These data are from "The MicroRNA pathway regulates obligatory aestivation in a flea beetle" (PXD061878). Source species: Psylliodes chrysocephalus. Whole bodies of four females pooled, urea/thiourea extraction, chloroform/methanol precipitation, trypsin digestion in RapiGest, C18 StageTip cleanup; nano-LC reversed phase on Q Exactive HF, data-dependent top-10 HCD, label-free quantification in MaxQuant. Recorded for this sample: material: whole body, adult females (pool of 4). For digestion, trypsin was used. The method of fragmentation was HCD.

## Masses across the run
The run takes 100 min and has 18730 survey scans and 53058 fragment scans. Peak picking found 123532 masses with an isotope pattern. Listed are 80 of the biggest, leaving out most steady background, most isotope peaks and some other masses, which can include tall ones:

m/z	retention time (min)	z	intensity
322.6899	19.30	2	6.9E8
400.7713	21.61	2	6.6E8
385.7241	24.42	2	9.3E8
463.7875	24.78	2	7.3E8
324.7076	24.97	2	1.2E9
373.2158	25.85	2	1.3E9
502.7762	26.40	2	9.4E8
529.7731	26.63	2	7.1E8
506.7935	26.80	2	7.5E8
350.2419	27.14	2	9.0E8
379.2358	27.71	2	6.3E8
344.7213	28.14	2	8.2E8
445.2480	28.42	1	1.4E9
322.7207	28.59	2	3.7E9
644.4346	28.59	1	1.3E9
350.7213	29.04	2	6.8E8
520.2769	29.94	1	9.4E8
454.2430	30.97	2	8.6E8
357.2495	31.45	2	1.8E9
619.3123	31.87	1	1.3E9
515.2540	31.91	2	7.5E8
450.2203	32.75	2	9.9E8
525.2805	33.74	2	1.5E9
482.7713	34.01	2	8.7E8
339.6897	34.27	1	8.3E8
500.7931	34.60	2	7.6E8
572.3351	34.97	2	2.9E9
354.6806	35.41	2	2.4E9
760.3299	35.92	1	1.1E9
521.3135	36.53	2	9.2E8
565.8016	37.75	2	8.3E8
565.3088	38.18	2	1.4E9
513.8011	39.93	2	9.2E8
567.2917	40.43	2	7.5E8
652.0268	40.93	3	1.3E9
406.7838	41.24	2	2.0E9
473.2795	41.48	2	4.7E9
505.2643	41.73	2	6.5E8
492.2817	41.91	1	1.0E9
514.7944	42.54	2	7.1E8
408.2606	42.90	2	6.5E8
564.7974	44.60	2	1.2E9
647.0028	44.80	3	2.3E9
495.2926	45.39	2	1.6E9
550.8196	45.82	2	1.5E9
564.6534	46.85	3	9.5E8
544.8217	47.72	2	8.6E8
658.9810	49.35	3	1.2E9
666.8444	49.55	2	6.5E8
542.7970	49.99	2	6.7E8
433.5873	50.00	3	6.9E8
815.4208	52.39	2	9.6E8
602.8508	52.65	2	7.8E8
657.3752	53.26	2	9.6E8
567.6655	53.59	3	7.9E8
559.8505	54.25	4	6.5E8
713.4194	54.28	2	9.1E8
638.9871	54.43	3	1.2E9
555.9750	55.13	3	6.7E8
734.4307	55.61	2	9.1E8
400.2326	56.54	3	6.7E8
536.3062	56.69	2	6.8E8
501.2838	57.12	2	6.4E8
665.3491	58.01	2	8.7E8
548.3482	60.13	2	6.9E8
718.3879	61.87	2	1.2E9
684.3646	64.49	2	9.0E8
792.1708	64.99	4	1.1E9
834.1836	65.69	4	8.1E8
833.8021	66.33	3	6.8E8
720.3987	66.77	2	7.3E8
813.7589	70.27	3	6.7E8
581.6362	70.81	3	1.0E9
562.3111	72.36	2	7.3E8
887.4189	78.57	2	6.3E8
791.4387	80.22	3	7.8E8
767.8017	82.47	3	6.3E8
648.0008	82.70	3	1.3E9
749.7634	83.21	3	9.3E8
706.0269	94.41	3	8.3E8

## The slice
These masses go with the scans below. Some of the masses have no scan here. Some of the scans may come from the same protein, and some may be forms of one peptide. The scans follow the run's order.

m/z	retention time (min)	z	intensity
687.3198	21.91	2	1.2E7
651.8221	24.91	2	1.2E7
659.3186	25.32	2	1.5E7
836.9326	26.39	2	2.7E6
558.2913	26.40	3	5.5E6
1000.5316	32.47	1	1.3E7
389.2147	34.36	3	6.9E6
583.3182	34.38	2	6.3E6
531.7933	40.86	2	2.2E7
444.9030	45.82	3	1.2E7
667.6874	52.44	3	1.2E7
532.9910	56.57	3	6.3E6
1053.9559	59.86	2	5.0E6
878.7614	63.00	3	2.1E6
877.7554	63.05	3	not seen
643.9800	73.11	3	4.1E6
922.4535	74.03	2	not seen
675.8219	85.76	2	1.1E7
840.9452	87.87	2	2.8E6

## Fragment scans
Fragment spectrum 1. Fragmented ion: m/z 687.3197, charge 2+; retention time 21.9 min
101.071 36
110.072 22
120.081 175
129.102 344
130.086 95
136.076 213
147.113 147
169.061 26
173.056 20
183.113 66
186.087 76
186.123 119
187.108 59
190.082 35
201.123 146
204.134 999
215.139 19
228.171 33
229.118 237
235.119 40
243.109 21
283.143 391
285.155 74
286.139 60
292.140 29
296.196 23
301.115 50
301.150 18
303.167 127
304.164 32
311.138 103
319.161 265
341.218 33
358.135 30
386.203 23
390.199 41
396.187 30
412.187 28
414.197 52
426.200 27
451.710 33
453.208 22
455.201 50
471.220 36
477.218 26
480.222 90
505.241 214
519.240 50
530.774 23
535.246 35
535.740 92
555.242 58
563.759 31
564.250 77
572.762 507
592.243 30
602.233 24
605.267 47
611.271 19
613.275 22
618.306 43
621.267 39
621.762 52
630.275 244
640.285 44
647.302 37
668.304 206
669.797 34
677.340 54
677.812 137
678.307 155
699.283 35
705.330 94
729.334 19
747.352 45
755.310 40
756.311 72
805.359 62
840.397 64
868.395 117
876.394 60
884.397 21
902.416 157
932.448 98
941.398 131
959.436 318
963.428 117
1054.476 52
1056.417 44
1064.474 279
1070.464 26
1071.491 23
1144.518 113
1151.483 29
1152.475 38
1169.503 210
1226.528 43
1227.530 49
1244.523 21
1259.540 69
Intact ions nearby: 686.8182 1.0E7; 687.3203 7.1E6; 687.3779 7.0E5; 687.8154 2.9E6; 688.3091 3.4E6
Marked peaks: nothing assigned
Match: no reliable match

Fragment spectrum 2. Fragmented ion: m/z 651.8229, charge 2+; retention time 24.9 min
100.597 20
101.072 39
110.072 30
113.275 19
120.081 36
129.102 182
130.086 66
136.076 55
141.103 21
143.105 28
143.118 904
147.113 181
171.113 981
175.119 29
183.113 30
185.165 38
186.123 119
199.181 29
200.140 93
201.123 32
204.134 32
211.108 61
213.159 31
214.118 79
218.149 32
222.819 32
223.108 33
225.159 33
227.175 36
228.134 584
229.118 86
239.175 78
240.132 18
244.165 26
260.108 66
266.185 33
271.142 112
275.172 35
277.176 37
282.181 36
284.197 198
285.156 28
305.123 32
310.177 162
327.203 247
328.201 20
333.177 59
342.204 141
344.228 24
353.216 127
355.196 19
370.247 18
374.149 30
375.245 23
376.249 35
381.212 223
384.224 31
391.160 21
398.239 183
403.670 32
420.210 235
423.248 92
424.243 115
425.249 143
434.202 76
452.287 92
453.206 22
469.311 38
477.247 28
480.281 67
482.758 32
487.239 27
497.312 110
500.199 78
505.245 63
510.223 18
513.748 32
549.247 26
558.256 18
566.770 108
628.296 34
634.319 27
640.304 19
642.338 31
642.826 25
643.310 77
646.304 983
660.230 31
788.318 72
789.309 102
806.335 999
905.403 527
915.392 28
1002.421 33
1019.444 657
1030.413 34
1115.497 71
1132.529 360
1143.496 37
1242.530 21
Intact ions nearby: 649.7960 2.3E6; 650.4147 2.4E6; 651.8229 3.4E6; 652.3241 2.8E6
Marked peaks: 129.102 is y1-H2O, 130.086 is y1-NH3, 143.118 is a2, 147.113 is y1, 171.113 is b2, 185.165 is int. VL-CO, 186.123 is int. NV-CO, 200.140 is int. LN-CO, 213.159 is int. VL, 214.118 is int. NV, 228.134 is int. LN, 260.108 is int. VC(+57.02), 266.185 is b3-H2O, 284.197 is b3, 327.203 is int. VLN, 333.177 is y3, 370.247 is a4, 374.149 is int. NVC(+57.02), 381.212 is b4-NH3, 398.239 is b4, 403.670 is y7²⁺, 420.210 is y4, 453.206 is y8²⁺, 469.311 is a5, 480.281 is b5-NH3, 497.312 is b5, 500.199 is int. PESGE, 510.223 is y9²⁺, 549.247 is y5, 558.256 is y10-NH3²⁺, 566.770 is y10²⁺, 628.296 is y6-H2O, 643.310 is parent-NH3²⁺, 646.304 is y6, 788.318 is y7-H2O, 789.309 is y7-NH3, 806.335 is y7, 905.403 is y8, 1002.421 is y9-NH3, 1019.444 is y9, 1115.497 is y10-NH3, 1132.529 is y10
Match: AVLNVC(+57.02)PESGEK
How sure: 99%
Alternative assignments: nothing close
Protein: Uncharacterized protein (PSYICH_LOCUS2959, A0A9P0G473)

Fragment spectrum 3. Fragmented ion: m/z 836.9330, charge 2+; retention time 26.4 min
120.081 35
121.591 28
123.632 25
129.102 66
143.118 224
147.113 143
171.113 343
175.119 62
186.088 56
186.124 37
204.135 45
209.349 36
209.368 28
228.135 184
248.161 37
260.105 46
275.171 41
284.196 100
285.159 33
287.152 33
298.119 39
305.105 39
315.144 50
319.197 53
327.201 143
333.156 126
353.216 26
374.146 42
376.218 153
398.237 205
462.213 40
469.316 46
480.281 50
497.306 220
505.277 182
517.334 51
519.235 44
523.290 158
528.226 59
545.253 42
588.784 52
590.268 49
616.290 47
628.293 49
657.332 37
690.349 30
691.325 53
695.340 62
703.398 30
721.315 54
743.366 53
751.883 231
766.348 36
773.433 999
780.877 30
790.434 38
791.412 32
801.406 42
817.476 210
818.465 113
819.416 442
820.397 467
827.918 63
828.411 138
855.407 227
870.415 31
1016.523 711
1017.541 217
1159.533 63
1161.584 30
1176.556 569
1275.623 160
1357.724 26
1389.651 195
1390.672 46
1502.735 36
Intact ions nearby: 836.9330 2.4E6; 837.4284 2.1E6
Relative to scan 2, the neutral mass is about 370.22 Da heavier. Recurring here: scan 2's b2, b3, b4, b5 and y1. Shifted by that mass, divided by the ion's charge: that scan's y3 to 703.398 (y6 here), y4 to 790.434 (y7 here), y6 to 1016.523 (y9 here), y7 to 1176.556 (y10 here), y7²⁺ to 588.784 (y10²⁺ here).
Marked peaks: 129.102 is y1-H2O, 143.118 is a2, 147.113 is y1, 171.113 is b2, 228.135 is int. LN, 260.105 is int. VC(+57.02), 284.196 is b3, 327.201 is int. VLN, 374.146 is int. NVC(+57.02), 398.237 is b4, 469.316 is a5, 480.281 is b5-NH3, 497.306 is b5, 517.334 is y4, 588.784 is y10²⁺, 628.293 is int. PESGEK, 657.332 is b6, 690.349 is b13-H2O²⁺, 695.340 is y12²⁺, 703.398 is y6, 743.366 is y13-NH3²⁺, 751.883 is y13²⁺, 790.434 is y7, 801.406 is y14²⁺, 827.918 is parent-H2O²⁺, 828.411 is parent-NH3²⁺, 1016.523 is y9, 1159.533 is y10-NH3, 1176.556 is y10, 1275.623 is y11, 1389.651 is y12, 1502.735 is y13
Match: AVLNVC(+57.02)PESGEKLEK
How sure: 99%
Alternative assignments: nothing close
Protein: Uncharacterized protein (PSYICH_LOCUS2959, A0A9P0G473)

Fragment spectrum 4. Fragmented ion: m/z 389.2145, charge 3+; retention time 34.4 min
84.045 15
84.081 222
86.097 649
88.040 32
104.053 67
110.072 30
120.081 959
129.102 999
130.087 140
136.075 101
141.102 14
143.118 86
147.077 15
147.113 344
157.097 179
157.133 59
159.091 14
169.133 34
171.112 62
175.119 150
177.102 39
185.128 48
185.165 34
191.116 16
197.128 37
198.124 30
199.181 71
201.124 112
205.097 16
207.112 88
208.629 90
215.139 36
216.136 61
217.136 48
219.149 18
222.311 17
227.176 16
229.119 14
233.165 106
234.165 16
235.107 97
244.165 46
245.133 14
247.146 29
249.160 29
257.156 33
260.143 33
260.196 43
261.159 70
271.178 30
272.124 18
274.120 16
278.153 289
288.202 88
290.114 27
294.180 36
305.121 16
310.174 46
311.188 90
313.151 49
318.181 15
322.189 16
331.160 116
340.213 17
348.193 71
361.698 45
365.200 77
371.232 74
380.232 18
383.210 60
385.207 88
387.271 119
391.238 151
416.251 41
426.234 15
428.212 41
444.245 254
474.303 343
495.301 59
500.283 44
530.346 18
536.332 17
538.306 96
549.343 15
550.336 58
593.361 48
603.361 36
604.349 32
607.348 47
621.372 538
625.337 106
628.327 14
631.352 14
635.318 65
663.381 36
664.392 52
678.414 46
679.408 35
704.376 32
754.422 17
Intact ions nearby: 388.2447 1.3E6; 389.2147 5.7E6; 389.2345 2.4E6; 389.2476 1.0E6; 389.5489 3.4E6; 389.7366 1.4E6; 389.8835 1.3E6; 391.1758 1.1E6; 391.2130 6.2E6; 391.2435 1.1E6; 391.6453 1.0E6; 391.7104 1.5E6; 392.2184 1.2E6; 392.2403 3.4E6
Marked peaks: 84.081 is immonium K-NH3, 86.097 is immonium L/I, 88.040 is immonium D, 104.053 is immonium M, 120.081 is immonium F, 129.102 is y1-H2O, 130.087 is y1-NH3, 147.113 is y1, 198.124 is b2-H2O, 216.136 is b2, 260.143 is y2-H2O, 278.153 is y2, 313.151 is b3-H2O, 331.160 is b3, 348.193 is int. SFL, 361.698 is y6²⁺, 383.210 is parent-H2O³⁺, 391.238 is y3, 416.251 is a4, 426.234 is b4-H2O, 444.245 is b4, 538.306 is y4, 625.337 is y5, 628.327 is b6, 704.376 is y6-H2O
Match: SKDLPSFLMK
How sure: 99%
Alternative assignments: nothing close
Protein: Uncharacterized protein (PSYICH_LOCUS2959, A0A9P0G473)

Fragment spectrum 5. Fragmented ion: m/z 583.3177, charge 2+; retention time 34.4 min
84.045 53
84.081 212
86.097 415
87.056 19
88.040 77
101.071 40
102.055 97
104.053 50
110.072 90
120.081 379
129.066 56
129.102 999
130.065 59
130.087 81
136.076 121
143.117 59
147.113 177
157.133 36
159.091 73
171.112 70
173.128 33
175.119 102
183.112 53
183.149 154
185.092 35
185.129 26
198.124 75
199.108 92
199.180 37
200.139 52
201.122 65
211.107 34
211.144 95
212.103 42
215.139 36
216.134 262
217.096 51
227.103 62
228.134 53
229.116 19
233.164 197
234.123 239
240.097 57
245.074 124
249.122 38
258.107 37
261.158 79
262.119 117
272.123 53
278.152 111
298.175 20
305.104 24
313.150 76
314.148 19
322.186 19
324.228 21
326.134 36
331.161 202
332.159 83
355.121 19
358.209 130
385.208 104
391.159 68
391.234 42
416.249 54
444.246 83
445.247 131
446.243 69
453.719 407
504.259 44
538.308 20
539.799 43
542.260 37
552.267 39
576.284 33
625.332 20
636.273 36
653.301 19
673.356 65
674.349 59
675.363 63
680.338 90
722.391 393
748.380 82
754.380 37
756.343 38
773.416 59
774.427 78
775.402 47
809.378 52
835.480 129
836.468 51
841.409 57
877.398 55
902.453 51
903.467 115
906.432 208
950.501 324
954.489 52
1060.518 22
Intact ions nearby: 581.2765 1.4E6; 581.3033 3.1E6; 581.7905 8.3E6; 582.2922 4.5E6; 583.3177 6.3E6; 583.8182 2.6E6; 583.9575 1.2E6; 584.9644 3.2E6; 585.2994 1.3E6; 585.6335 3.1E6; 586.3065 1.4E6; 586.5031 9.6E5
Same neutral mass as scan 4, in a different charge state and at about the same time. Recurring here: scan 4's b2, b3, b4, y1, y2, y3, y4 and y5.
Marked peaks: 84.081 is immonium K-NH3, 86.097 is immonium L/I, 88.040 is immonium D, 104.053 is immonium M, 120.081 is immonium F, 129.102 is y1-H2O, 130.087 is y1-NH3, 147.113 is y1, 198.124 is b2-H2O, 199.108 is b2-NH3, 216.134 is b2, 278.152 is y2, 298.175 is int. LPS, 313.150 is b3-H2O, 314.148 is int. PSF-H2O, 331.161 is b3, 332.159 is int. PSF, 391.234 is y3, 416.249 is a4, 444.246 is b4, 445.247 is int. LPSF, 538.308 is y4, 539.799 is y9²⁺, 576.284 is int. PSFLM, 625.332 is y5, 722.391 is y6, 775.402 is b7, 835.480 is y7, 950.501 is y8
Match: SKDLPSFLMK
How sure: 99%
Alternative assignments: nothing close
Protein: Uncharacterized protein (PSYICH_LOCUS2959, A0A9P0G473)

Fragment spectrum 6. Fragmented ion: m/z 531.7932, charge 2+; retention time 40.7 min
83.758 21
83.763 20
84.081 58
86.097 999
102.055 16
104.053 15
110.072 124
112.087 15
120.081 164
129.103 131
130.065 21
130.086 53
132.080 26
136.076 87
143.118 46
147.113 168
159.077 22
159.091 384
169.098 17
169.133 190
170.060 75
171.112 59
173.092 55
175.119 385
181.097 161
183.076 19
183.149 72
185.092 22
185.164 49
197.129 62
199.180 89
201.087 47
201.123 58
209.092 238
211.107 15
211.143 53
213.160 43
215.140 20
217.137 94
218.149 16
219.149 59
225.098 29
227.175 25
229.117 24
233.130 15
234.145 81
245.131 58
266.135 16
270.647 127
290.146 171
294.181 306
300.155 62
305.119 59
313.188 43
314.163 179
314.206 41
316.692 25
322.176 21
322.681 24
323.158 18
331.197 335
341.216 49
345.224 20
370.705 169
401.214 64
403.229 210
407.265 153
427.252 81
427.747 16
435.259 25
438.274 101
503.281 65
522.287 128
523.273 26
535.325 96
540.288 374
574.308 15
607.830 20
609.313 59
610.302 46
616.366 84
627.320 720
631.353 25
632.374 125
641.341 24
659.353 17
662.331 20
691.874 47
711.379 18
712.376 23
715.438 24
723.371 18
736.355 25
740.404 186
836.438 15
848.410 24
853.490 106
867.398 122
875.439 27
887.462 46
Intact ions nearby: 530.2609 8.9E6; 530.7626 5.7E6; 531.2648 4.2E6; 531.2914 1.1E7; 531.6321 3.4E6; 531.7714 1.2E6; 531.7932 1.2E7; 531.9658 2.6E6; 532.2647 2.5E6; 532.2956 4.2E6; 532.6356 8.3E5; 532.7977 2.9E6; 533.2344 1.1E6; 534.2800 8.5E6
Marked peaks: 84.081 is immonium K-NH3, 86.097 is immonium L/I, 104.053 is immonium M, 129.103 is y1-H2O, 130.086 is y1-NH3, 147.113 is y1, 159.091 is immonium W, 217.137 is a2, 245.131 is b2, 316.692 is y6²⁺, 341.216 is y3, 401.214 is y7-NH3²⁺, 438.274 is y4, 523.273 is parent-NH3²⁺, 535.325 is y5, 632.374 is y6
Match: LMWPPPPPK
How sure: 80%
Alternative assignments: nothing close
Protein: NAD(P) transhydrogenase, mitochondrial (PSYICH_LOCUS5316, A0A9P0CQP4), if the peptide is right

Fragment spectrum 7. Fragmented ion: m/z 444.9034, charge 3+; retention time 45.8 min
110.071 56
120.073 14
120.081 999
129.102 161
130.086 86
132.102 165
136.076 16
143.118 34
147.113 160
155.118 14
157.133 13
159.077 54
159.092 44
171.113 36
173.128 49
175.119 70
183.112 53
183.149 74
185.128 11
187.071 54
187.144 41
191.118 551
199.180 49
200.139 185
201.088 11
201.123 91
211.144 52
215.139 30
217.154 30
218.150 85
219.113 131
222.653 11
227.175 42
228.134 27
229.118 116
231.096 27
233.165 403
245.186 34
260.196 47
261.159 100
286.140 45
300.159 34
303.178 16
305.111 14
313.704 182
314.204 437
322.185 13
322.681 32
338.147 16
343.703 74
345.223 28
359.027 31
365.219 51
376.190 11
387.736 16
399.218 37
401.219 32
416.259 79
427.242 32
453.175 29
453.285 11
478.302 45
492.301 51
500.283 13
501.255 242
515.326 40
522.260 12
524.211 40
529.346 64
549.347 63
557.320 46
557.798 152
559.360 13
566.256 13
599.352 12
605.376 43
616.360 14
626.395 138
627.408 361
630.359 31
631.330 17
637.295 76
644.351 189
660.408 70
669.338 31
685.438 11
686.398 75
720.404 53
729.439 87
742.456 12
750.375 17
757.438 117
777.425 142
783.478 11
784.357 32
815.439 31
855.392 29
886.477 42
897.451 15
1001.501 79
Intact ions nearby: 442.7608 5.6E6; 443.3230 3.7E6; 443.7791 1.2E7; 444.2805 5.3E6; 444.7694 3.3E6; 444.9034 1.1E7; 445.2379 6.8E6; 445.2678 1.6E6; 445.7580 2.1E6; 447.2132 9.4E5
Marked peaks: 110.071 is immonium H, 120.081 is immonium F, 129.102 is y1-H2O, 130.086 is y1-NH3, 147.113 is y1, 183.112 is y3²⁺, 191.118 is a2, 200.139 is y2-H2O, 201.123 is y2-NH3, 218.150 is y2, 219.113 is b2, 322.185 is int. HAL, 338.147 is int. AEH, 343.703 is y6²⁺, 365.219 is y3, 399.218 is y7-H2O²⁺, 453.175 is int. DAEH, 478.302 is y4, 501.255 is y9²⁺, 557.798 is y10²⁺, 631.330 is y11²⁺, 686.398 is y6, 784.357 is b7, 815.439 is y7, 855.392 is b8, 886.477 is y8, 1001.501 is y9
Match: AFIDAEHALFAK
How sure: 99%
Alternative assignments: nothing close
Protein: NAD(P) transhydrogenase, mitochondrial (PSYICH_LOCUS5316, A0A9P0CQP4)

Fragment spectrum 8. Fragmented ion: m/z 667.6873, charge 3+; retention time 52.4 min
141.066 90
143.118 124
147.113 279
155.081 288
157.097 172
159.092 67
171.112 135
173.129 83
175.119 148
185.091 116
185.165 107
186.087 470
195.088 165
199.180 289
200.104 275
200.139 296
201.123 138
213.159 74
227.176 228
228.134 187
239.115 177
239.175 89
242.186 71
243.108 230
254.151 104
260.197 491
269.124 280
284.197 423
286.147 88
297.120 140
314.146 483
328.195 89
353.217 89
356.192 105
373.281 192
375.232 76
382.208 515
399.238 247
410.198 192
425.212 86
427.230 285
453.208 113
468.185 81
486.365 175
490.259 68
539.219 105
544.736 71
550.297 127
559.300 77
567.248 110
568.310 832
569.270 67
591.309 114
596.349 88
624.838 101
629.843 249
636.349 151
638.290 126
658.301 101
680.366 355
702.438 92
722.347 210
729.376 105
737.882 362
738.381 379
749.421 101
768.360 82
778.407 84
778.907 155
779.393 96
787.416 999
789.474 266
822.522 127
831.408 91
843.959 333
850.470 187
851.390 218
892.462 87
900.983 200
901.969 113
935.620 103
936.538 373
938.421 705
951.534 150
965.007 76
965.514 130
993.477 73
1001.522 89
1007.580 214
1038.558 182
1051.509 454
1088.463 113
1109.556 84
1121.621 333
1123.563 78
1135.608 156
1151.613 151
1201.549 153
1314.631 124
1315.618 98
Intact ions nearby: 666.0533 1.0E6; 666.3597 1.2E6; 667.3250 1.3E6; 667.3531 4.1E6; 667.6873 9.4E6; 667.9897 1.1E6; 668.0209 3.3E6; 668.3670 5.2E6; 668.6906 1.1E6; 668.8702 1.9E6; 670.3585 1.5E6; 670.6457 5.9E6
Marked peaks: 147.113 is y1, 200.104 is b3, 242.186 is y2-H2O, 243.108 is int. GAN, 260.197 is y2, 297.120 is b4-NH3, 314.146 is b4, 356.192 is int. GANI, 373.281 is y3, 399.238 is a5, 427.230 is b5, 453.208 is int. VDTH, 468.185 is int. DTHN, 486.365 is y4, 629.843 is y11²⁺, 680.366 is y12²⁺, 702.438 is y6, 737.882 is y13²⁺, 738.381 is y13²⁺ iso1, 778.407 is y14-H2O²⁺, 778.907 is y14-NH3²⁺, 787.416 is y14²⁺, 789.474 is y7, 843.959 is y15²⁺, 892.462 is y16-NH3²⁺, 900.983 is y16²⁺, 936.538 is y8, 965.007 is y18²⁺, 965.514 is y18²⁺ iso1, 993.477 is b10, 1007.580 is y9, 1121.621 is y10
Match: AGANIVDTHNAFSTDIILK picked at isotope +1
How sure: 99%
Alternative assignments: nothing close
Protein: NAD(P) transhydrogenase, mitochondrial (PSYICH_LOCUS5316, A0A9P0CQP4)

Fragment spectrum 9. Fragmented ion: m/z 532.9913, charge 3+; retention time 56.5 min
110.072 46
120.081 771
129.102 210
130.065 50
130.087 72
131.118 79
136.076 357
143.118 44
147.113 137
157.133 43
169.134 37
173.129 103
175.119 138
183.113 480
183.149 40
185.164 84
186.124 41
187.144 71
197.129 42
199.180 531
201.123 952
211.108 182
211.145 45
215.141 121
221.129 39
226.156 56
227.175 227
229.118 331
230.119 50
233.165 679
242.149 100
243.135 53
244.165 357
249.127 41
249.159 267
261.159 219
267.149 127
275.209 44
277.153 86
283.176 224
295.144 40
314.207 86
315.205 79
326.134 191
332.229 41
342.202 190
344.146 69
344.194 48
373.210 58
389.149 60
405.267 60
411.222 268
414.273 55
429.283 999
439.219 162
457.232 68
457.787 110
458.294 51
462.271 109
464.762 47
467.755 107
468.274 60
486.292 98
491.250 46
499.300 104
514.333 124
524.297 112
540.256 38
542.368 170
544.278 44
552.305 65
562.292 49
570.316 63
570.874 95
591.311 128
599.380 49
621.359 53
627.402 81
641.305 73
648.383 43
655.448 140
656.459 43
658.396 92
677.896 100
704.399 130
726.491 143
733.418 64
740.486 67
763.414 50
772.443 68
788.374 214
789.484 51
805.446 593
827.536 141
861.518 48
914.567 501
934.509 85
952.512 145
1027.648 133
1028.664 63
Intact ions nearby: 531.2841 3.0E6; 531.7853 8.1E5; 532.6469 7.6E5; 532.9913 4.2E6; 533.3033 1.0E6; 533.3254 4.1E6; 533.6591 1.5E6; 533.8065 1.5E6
Marked peaks: 129.102 is y1-H2O, 130.087 is y1-NH3, 147.113 is y1, 201.123 is a2, 211.108 is b2-H2O, 215.141 is y4²⁺, 229.118 is b2, 230.119 is b2 iso1, 275.209 is y2, 283.176 is int. PGK, 314.207 is int. IIS, 315.205 is y3-NH3, 326.134 is b3-H2O, 332.229 is y3, 342.202 is int. DII, 344.146 is b3, 373.210 is int. ISTA, 405.267 is y8-H2O²⁺, 414.273 is y8²⁺, 429.283 is y4, 439.219 is b4-H2O, 457.232 is b4, 457.787 is y9²⁺, 514.333 is y10²⁺, 542.368 is y5, 552.305 is b5-H2O, 570.316 is b5, 570.874 is y11²⁺, 627.402 is y12²⁺, 655.448 is y6, 726.491 is y7, 827.536 is y8, 914.567 is y9, 1027.648 is y10
Match: EVDIIISTALIPGKK
How sure: 99%
Alternative assignments: nothing close
Protein: NAD(P) transhydrogenase, mitochondrial (PSYICH_LOCUS5316, A0A9P0CQP4)
Apparently also in the isolation window: LFTLEFAPK (2+, m/z 533.30): 244.165 is y2, 261.159 is b2, 462.271 is y4, 591.311 is y5, 704.399 is y6, 805.446 is y7, 952.512 is y8

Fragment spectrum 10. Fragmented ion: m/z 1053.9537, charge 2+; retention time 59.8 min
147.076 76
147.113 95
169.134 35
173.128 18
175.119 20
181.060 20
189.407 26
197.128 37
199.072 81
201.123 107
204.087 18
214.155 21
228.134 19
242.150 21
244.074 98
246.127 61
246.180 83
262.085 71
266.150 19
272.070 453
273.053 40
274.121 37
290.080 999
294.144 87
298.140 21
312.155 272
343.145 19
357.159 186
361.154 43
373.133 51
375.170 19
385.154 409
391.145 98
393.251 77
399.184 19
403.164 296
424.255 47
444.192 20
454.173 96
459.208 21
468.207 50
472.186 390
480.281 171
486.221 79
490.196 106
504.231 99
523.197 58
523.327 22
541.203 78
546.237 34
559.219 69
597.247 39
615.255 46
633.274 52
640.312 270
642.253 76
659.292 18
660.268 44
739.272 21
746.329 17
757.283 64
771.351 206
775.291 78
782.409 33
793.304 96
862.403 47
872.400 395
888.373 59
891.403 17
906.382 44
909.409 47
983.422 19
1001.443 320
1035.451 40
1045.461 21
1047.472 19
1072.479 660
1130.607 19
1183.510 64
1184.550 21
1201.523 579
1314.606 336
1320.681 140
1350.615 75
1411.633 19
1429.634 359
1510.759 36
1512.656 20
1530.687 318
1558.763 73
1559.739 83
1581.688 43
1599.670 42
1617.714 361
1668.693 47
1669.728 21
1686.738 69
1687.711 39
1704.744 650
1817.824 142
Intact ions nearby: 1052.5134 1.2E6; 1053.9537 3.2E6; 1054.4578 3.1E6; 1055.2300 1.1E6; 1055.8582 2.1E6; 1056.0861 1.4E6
Marked peaks: 147.113 is y1, 173.128 is int. IS-CO, 201.123 is int. IS, 246.127 is int. C(+57.02)I-CO, 246.180 is y2, 262.085 is a2, 272.070 is b2-H2O, 274.121 is int. C(+57.02)I, 290.080 is b2, 343.145 is int. C(+57.02)IS-H2O, 361.154 is int. C(+57.02)IS, 375.170 is a3, 385.154 is b3-H2O, 391.145 is int. SSTD, 393.251 is y3, 403.164 is b3, 459.208 is int. TDLE, 472.186 is b4-H2O, 480.281 is y4, 490.196 is b4, 559.219 is b5-H2O, 640.312 is y5, 660.268 is b6-H2O, 771.351 is y6, 775.291 is b7-H2O, 793.304 is b7, 872.400 is y7, 888.373 is b8-H2O, 906.382 is b8, 909.409 is y16²⁺, 1001.443 is y8, 1072.479 is y9, 1183.510 is y10-H2O, 1201.523 is y10, 1314.606 is y11, 1411.633 is y12-H2O, 1429.634 is y12, 1512.656 is y13-H2O, 1530.687 is y13, 1617.714 is y14, 1686.738 is y15-H2O, 1687.711 is y15-NH3, 1704.744 is y15, 1817.824 is y16
Match: EC(+57.02)ISSTDLEAETMC(+57.02)SFVK
How sure: 99%
Alternative assignments: nothing close
Protein: Uncharacterized protein (PSYICH_LOCUS2959, A0A9P0G473)

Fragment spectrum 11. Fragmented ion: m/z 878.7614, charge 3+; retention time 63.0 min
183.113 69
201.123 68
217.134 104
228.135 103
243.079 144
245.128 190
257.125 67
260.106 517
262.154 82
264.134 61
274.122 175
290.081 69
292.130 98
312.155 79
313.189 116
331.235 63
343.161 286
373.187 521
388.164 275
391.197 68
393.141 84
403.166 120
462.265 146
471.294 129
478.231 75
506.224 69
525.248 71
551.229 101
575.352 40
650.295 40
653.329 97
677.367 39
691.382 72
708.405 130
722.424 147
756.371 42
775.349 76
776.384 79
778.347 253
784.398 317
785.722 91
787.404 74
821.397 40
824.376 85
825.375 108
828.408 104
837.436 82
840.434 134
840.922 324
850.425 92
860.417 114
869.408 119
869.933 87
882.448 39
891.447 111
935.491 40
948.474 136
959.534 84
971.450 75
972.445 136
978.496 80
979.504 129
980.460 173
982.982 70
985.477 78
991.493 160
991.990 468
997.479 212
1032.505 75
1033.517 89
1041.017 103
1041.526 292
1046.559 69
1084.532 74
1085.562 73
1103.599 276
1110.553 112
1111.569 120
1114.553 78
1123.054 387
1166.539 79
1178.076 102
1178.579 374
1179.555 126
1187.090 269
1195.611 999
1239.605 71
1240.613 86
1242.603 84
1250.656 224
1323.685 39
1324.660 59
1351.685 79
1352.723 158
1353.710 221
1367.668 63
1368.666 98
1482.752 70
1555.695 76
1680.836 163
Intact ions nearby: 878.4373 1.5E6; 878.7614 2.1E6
Marked peaks: 243.079 is b2-NH3, 260.106 is b2, 313.189 is int. PSK, 388.164 is b3, 391.197 is int. QYV, 403.166 is int. ELC(+57.02), 462.265 is y4, 478.231 is int. QYVS, 551.229 is b4, 575.352 is y5, 650.295 is b5, 722.424 is y6, 837.436 is y7, 840.922 is y14²⁺, 882.448 is y15-H2O²⁺, 891.447 is y15²⁺, 948.474 is y16²⁺, 980.460 is y8-NH3, 982.982 is y17-H2O²⁺, 991.990 is y17²⁺, 997.479 is y8, 1032.505 is y18-H2O²⁺, 1041.526 is y18²⁺, 1110.553 is y9, 1114.553 is y19-NH3²⁺, 1123.054 is y19²⁺, 1178.076 is y20-H2O²⁺, 1178.579 is y20-NH3²⁺, 1187.090 is y20²⁺, 1239.605 is y10, 1240.613 is y10 iso1, 1242.603 is y21-NH3²⁺, 1368.666 is y11, 1680.836 is y14
Match: MQQYVSNTPSKQ(+0.98)ELC(+57.02)DFLSSLR picked at isotope +2
How sure: 75%
Alternative assignments: MQQYVSN(+0.98)TPSKQELC(+57.02)DFLSSLR picked at isotope +2 (prob. 10%); MQQYVSNTPSKQELC(+57.02)DFLSSLR picked at isotope +3 (prob. 5%)
Either deamidation, or the instrument picked a heavier isotope.
Protein: Uncharacterized protein (PSYICH_LOCUS2959, A0A9P0G473)

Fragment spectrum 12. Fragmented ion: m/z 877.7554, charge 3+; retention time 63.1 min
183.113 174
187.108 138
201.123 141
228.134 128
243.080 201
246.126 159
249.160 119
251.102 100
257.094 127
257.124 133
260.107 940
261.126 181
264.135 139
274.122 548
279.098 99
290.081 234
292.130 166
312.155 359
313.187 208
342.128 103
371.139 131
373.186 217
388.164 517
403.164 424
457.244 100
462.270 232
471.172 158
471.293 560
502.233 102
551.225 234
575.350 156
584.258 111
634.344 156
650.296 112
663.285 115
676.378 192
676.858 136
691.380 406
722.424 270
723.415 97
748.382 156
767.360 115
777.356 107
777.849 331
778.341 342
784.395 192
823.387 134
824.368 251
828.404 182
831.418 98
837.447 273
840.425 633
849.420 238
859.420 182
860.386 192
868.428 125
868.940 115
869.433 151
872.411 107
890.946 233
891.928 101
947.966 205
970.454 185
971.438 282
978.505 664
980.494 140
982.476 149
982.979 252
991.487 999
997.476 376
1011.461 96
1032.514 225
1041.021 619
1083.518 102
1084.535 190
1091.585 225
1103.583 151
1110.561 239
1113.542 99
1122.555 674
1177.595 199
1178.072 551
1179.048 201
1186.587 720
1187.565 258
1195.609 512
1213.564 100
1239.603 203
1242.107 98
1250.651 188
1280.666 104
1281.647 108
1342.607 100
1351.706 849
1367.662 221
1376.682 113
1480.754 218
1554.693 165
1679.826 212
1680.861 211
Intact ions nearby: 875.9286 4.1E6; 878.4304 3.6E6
Marked peaks: 183.113 is int. LS-H2O, 187.108 is int. VS, 201.123 is int. LS, 243.080 is b2-NH3, 257.124 is int. QQ, 260.107 is b2, 264.135 is int. QY-CO, 292.130 is int. QY, 313.187 is int. PSK, 371.139 is b3-NH3, 388.164 is b3, 462.270 is y4, 551.225 is b4, 575.350 is y5, 650.296 is b5, 722.424 is y6, 748.382 is y12²⁺, 831.418 is y14-H2O²⁺, 837.447 is y7, 840.425 is y14²⁺, 890.946 is y15²⁺, 947.966 is y16²⁺, 982.476 is y17-H2O²⁺, 982.979 is y17-NH3²⁺, 991.487 is y17²⁺, 997.476 is y8, 1032.514 is y18-NH3²⁺, 1041.021 is y18²⁺, 1110.561 is y9, 1113.542 is y19-H2O²⁺, 1122.555 is y19²⁺, 1178.072 is y20-NH3²⁺, 1186.587 is y20²⁺, 1239.603 is y10, 1242.107 is y21-NH3²⁺, 1367.662 is y11, 1679.826 is y14
Match: MQQYVSNTPSKQELC(+57.02)DFLSSLR
How sure: 99%
Alternative assignments: nothing close
Protein: Uncharacterized protein (PSYICH_LOCUS2959, A0A9P0G473)
Apparently also in the isolation window: IC(+57.02)EPYITWGYPNLK (2+, m/z 877.44): 274.122 is b2, 403.164 is b3, 471.293 is y4, 663.285 is b5, 691.380 is y6, 978.505 is y8, 1091.585 is y9, 1351.706 is y11, 1480.754 is y12

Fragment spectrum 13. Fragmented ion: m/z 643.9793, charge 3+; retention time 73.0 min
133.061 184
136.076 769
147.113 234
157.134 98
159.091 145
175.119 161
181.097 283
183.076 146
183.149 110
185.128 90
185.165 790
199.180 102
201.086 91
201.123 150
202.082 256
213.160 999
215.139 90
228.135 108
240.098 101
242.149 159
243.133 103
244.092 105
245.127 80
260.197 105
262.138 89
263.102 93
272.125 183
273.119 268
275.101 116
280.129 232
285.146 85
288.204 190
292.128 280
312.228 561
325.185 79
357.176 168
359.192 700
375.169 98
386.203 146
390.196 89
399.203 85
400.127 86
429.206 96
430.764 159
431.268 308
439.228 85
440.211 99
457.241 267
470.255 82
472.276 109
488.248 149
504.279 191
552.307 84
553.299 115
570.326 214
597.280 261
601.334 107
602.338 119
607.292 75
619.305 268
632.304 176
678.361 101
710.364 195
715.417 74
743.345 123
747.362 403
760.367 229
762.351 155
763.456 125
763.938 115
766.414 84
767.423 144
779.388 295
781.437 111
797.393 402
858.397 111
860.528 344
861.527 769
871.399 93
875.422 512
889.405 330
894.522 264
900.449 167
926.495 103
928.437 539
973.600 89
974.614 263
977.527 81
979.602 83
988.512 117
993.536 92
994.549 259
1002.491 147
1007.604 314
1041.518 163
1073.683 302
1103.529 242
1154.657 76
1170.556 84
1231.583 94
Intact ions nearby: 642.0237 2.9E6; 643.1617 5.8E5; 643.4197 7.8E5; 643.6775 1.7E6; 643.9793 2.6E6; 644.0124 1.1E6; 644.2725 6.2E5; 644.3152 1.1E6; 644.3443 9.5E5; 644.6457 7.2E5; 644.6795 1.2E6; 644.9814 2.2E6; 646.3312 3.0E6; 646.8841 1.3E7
Marked peaks: 147.113 is y1, 262.138 is y2, 359.192 is y3, 390.196 is b7-H2O²⁺, 399.203 is b7²⁺, 472.276 is y4, 597.280 is b5, 632.304 is y5, 710.364 is b6, 743.345 is y6-NH3, 760.367 is y6, 779.388 is b7-H2O, 797.393 is b7, 871.399 is y7-H2O, 889.405 is y7, 928.437 is b8, 1002.491 is y8, 1041.518 is b9, 1170.556 is b10
Match: C(+39.99)SRPIISMLEQC(+57.02)LPDK
How sure: 70%
Alternative assignments: nothing close
Protein: Uncharacterized protein (PSYICH_LOCUS2959, A0A9P0G473), if the peptide is right

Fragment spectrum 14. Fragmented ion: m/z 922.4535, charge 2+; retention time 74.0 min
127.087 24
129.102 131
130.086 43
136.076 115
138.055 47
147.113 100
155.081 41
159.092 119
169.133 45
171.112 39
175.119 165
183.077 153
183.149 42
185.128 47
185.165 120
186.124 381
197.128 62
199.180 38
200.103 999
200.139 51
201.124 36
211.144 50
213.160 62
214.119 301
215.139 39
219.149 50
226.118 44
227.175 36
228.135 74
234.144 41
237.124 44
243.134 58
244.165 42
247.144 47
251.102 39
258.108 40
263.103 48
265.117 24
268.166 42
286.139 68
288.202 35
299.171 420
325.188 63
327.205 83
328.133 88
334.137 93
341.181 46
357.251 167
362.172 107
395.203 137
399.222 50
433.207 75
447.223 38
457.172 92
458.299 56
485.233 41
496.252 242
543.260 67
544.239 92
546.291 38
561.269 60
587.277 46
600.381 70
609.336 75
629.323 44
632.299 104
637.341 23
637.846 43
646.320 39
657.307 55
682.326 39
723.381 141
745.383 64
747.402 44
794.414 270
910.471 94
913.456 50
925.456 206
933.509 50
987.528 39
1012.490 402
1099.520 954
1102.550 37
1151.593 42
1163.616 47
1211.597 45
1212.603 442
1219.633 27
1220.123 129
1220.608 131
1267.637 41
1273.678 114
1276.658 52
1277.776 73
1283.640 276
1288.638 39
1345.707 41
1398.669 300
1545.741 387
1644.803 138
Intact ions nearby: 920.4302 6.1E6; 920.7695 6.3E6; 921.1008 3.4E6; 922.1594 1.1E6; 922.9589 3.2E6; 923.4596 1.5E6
Marked peaks: 136.076 is immonium Y, 175.119 is y1, 183.077 is b2-NH3, 185.128 is int. AL, 197.128 is int. IT-H2O, 200.103 is b2, 200.139 is int. QV-CO, 201.124 is int. LS, 215.139 is int. IT, 219.149 is int. VF-CO, 228.135 is int. QV, 247.144 is int. VF, 263.103 is int. FD, 299.171 is b3, 334.137 is int. FDA, 362.172 is int. VFD, 395.203 is y3, 433.207 is int. VFDA, 447.223 is int. FDAL, 496.252 is y4, 543.260 is b5-H2O, 544.239 is b5-NH3, 561.269 is b5, 609.336 is y5, 632.299 is b6, 723.381 is y6, 745.383 is b7, 794.414 is y7, 913.456 is parent-H2O²⁺, 925.456 is y8, 1012.490 is y9, 1099.520 is y10, 1212.603 is y11, 1283.640 is y12, 1398.669 is y13, 1545.741 is y14, 1644.803 is y15
Match: AQVFDALSSMANITGYR
How sure: 99%
Alternative assignments: nothing close
Protein: NAD(P) transhydrogenase, mitochondrial (PSYICH_LOCUS5316, A0A9P0CQP4)

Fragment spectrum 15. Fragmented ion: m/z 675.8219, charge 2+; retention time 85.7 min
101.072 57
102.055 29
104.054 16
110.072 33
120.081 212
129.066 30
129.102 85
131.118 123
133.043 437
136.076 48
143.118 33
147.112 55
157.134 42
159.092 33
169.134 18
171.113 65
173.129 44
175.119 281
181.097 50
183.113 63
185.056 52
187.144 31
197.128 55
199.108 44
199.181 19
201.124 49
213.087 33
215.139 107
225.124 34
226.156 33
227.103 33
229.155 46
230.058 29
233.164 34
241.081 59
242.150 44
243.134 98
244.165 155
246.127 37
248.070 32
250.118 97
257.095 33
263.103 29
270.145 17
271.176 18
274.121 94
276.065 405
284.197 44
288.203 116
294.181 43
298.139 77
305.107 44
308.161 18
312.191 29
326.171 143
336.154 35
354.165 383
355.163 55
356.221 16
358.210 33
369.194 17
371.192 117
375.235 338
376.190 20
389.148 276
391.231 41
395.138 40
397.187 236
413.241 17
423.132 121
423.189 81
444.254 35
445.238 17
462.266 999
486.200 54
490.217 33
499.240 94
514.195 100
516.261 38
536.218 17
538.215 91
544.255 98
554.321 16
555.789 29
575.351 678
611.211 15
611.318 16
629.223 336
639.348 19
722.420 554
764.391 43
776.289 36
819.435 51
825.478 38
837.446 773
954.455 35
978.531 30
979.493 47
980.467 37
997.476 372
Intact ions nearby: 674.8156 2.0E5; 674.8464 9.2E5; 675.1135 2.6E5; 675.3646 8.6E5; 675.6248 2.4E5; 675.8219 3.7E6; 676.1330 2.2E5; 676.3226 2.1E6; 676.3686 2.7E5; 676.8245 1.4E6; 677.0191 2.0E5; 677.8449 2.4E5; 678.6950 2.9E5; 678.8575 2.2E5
Relative to scan 12, the neutral mass is about 1280.62 Da lighter. The peaks in common include that scan's y4, y5, y6, y7 and y8.
Marked peaks: 101.072 is immonium Q, 102.055 is immonium E, 120.081 is immonium F, 133.043 is immonium C(cam), 173.129 is int. LS-CO, 175.119 is y1, 183.113 is int. LS-H2O, 201.124 is int. LS, 213.087 is a2, 215.139 is int. EL-CO, 225.124 is int. EL-H2O, 241.081 is b2, 243.134 is int. EL, 246.127 is int. LC(+57.02)-CO, 248.070 is int. C(+57.02)D-CO, 263.103 is int. DF, 271.176 is y2-NH3, 274.121 is int. LC(+57.02), 276.065 is int. C(+57.02)D, 288.203 is y2, 326.171 is a3, 336.154 is b3-H2O, 354.165 is b3, 358.210 is y3-NH3, 375.235 is y3, 389.148 is int. LC(+57.02)D, 423.132 is int. C(+57.02)DF, 444.254 is y4-H2O, 445.238 is y4-NH3, 462.266 is y4, 486.200 is a4, 499.240 is y8²⁺, 514.195 is b4, 536.218 is int. LC(+57.02)DF, 555.789 is y9²⁺, 575.351 is y5, 611.211 is b5-H2O, 629.223 is b5, 722.420 is y6, 776.289 is b6, 819.435 is y7-H2O, 837.446 is y7, 997.476 is y8
Match: (-17.03)-QELC(+57.02)DFLSSLR
How sure: 99%
Alternative assignments: nothing close
Protein: Uncharacterized protein (PSYICH_LOCUS2959, A0A9P0G473)

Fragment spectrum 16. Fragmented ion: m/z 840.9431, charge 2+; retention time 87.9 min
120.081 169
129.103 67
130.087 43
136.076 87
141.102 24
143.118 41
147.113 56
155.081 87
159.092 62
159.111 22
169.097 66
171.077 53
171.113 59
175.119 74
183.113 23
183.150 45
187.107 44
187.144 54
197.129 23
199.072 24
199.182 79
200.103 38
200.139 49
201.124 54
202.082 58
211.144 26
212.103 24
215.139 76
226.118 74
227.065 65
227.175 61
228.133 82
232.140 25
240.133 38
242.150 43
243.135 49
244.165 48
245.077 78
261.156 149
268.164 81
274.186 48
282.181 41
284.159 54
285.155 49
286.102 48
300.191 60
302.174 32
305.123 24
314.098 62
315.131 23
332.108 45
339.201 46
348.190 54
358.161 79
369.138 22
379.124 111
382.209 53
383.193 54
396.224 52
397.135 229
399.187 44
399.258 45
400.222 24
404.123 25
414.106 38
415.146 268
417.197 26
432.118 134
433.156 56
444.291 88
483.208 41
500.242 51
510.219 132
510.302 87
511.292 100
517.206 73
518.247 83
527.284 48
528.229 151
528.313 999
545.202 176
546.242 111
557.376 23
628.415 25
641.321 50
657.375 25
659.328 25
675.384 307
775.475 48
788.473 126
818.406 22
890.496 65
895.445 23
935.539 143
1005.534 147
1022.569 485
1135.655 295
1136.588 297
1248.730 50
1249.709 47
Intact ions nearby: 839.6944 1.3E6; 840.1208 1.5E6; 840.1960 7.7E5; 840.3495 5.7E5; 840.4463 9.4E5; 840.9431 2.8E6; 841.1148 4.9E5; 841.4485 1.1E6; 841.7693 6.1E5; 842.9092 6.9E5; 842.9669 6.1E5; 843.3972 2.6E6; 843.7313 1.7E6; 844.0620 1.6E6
Marked peaks: 120.081 is immonium F, 129.103 is y1-H2O, 130.087 is y1-NH3, 143.118 is int. GL-CO, 147.113 is y1, 155.081 is int. PG, 171.113 is int. GL, 183.113 is int. IS-H2O, 187.144 is int. TL-CO, 197.129 is int. TL-H2O, 199.182 is int. LI-CO, 200.139 is int. LN-CO, 201.124 is int. IS, 215.139 is int. TL, 227.065 is b2-H2O, 227.175 is int. LI, 228.133 is int. LN, 245.077 is b2, 261.156 is y2, 268.164 is int. PGL, 284.159 is int. STL-H2O, 285.155 is int. GLN, 302.174 is int. STL, 314.098 is b3-H2O, 332.108 is b3, 348.190 is int. ISF, 382.209 is int. PGLN, 415.146 is b4-H2O, 417.197 is int. DSTL, 433.156 is b4, 511.292 is y5-NH3, 518.247 is a5, 528.229 is b5-H2O, 528.313 is y5, 546.242 is b5, 641.321 is b6-H2O, 659.328 is b6, 675.384 is y6, 788.473 is y7, 935.539 is y8, 1005.534 is y9-NH3, 1022.569 is y9, 1135.655 is y10, 1248.730 is y11
Match: EDSTLISFLFPGLNK
How sure: 99%
Alternative assignments: nothing close
Protein: NAD(P) transhydrogenase, mitochondrial (PSYICH_LOCUS5316, A0A9P0CQP4)

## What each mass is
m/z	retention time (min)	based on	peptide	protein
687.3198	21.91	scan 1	unknown	-
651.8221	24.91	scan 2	AVLNVC(+57.02)PESGEK	Uncharacterized protein (A0A9P0G473)
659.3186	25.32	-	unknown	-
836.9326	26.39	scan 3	AVLNVC(+57.02)PESGEKLEK	Uncharacterized protein (A0A9P0G473)
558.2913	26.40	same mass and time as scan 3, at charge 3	AVLNVC(+57.02)PESGEKLEK	Uncharacterized protein (A0A9P0G473)
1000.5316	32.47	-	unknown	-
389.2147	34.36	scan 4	SKDLPSFLMK	Uncharacterized protein (A0A9P0G473)
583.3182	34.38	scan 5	SKDLPSFLMK	Uncharacterized protein (A0A9P0G473)
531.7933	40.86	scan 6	LMWPPPPPK (uncertain)	NAD(P) transhydrogenase, mitochondrial (A0A9P0CQP4), if the peptide is right
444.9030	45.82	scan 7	AFIDAEHALFAK	NAD(P) transhydrogenase, mitochondrial (A0A9P0CQP4)
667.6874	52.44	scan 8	AGANIVDTHNAFSTDIILK picked at isotope +1	NAD(P) transhydrogenase, mitochondrial (A0A9P0CQP4)
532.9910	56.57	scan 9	EVDIIISTALIPGKK	NAD(P) transhydrogenase, mitochondrial (A0A9P0CQP4)
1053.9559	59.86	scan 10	EC(+57.02)ISSTDLEAETMC(+57.02)SFVK	Uncharacterized protein (A0A9P0G473)
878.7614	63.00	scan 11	MQQYVSNTPSKQ(+0.98)ELC(+57.02)DFLSSLR picked at isotope +2 (uncertain)	Uncharacterized protein (A0A9P0G473)
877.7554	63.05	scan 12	MQQYVSNTPSKQELC(+57.02)DFLSSLR	Uncharacterized protein (A0A9P0G473)
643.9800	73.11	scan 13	C(+39.99)SRPIISMLEQC(+57.02)LPDK (uncertain)	Uncharacterized protein (A0A9P0G473), if the peptide is right
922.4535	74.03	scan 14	AQVFDALSSMANITGYR	NAD(P) transhydrogenase, mitochondrial (A0A9P0CQP4)
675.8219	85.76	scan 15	(-17.03)-QELC(+57.02)DFLSSLR	Uncharacterized protein (A0A9P0G473)
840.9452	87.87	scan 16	EDSTLISFLFPGLNK	NAD(P) transhydrogenase, mitochondrial (A0A9P0CQP4)

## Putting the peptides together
- Scans 2, 3, 4, 5, 10, 11, 12 and 15: 6 peptides of Uncharacterized protein (PSYICH_LOCUS2959, A0A9P0G473). These scans cover residues 53-67, 74-91, 113-122 and 163-184 of its 228 residues. Scan 13 may belong here too.
- Scans 7, 8, 9, 14 and 16: 5 peptides of NAD(P) transhydrogenase, mitochondrial (PSYICH_LOCUS5316, A0A9P0CQP4). These scans cover residues 122-140, 154-168, 193-209, 302-313 and 317-331 of its 1080 residues. Scan 6 may belong here too.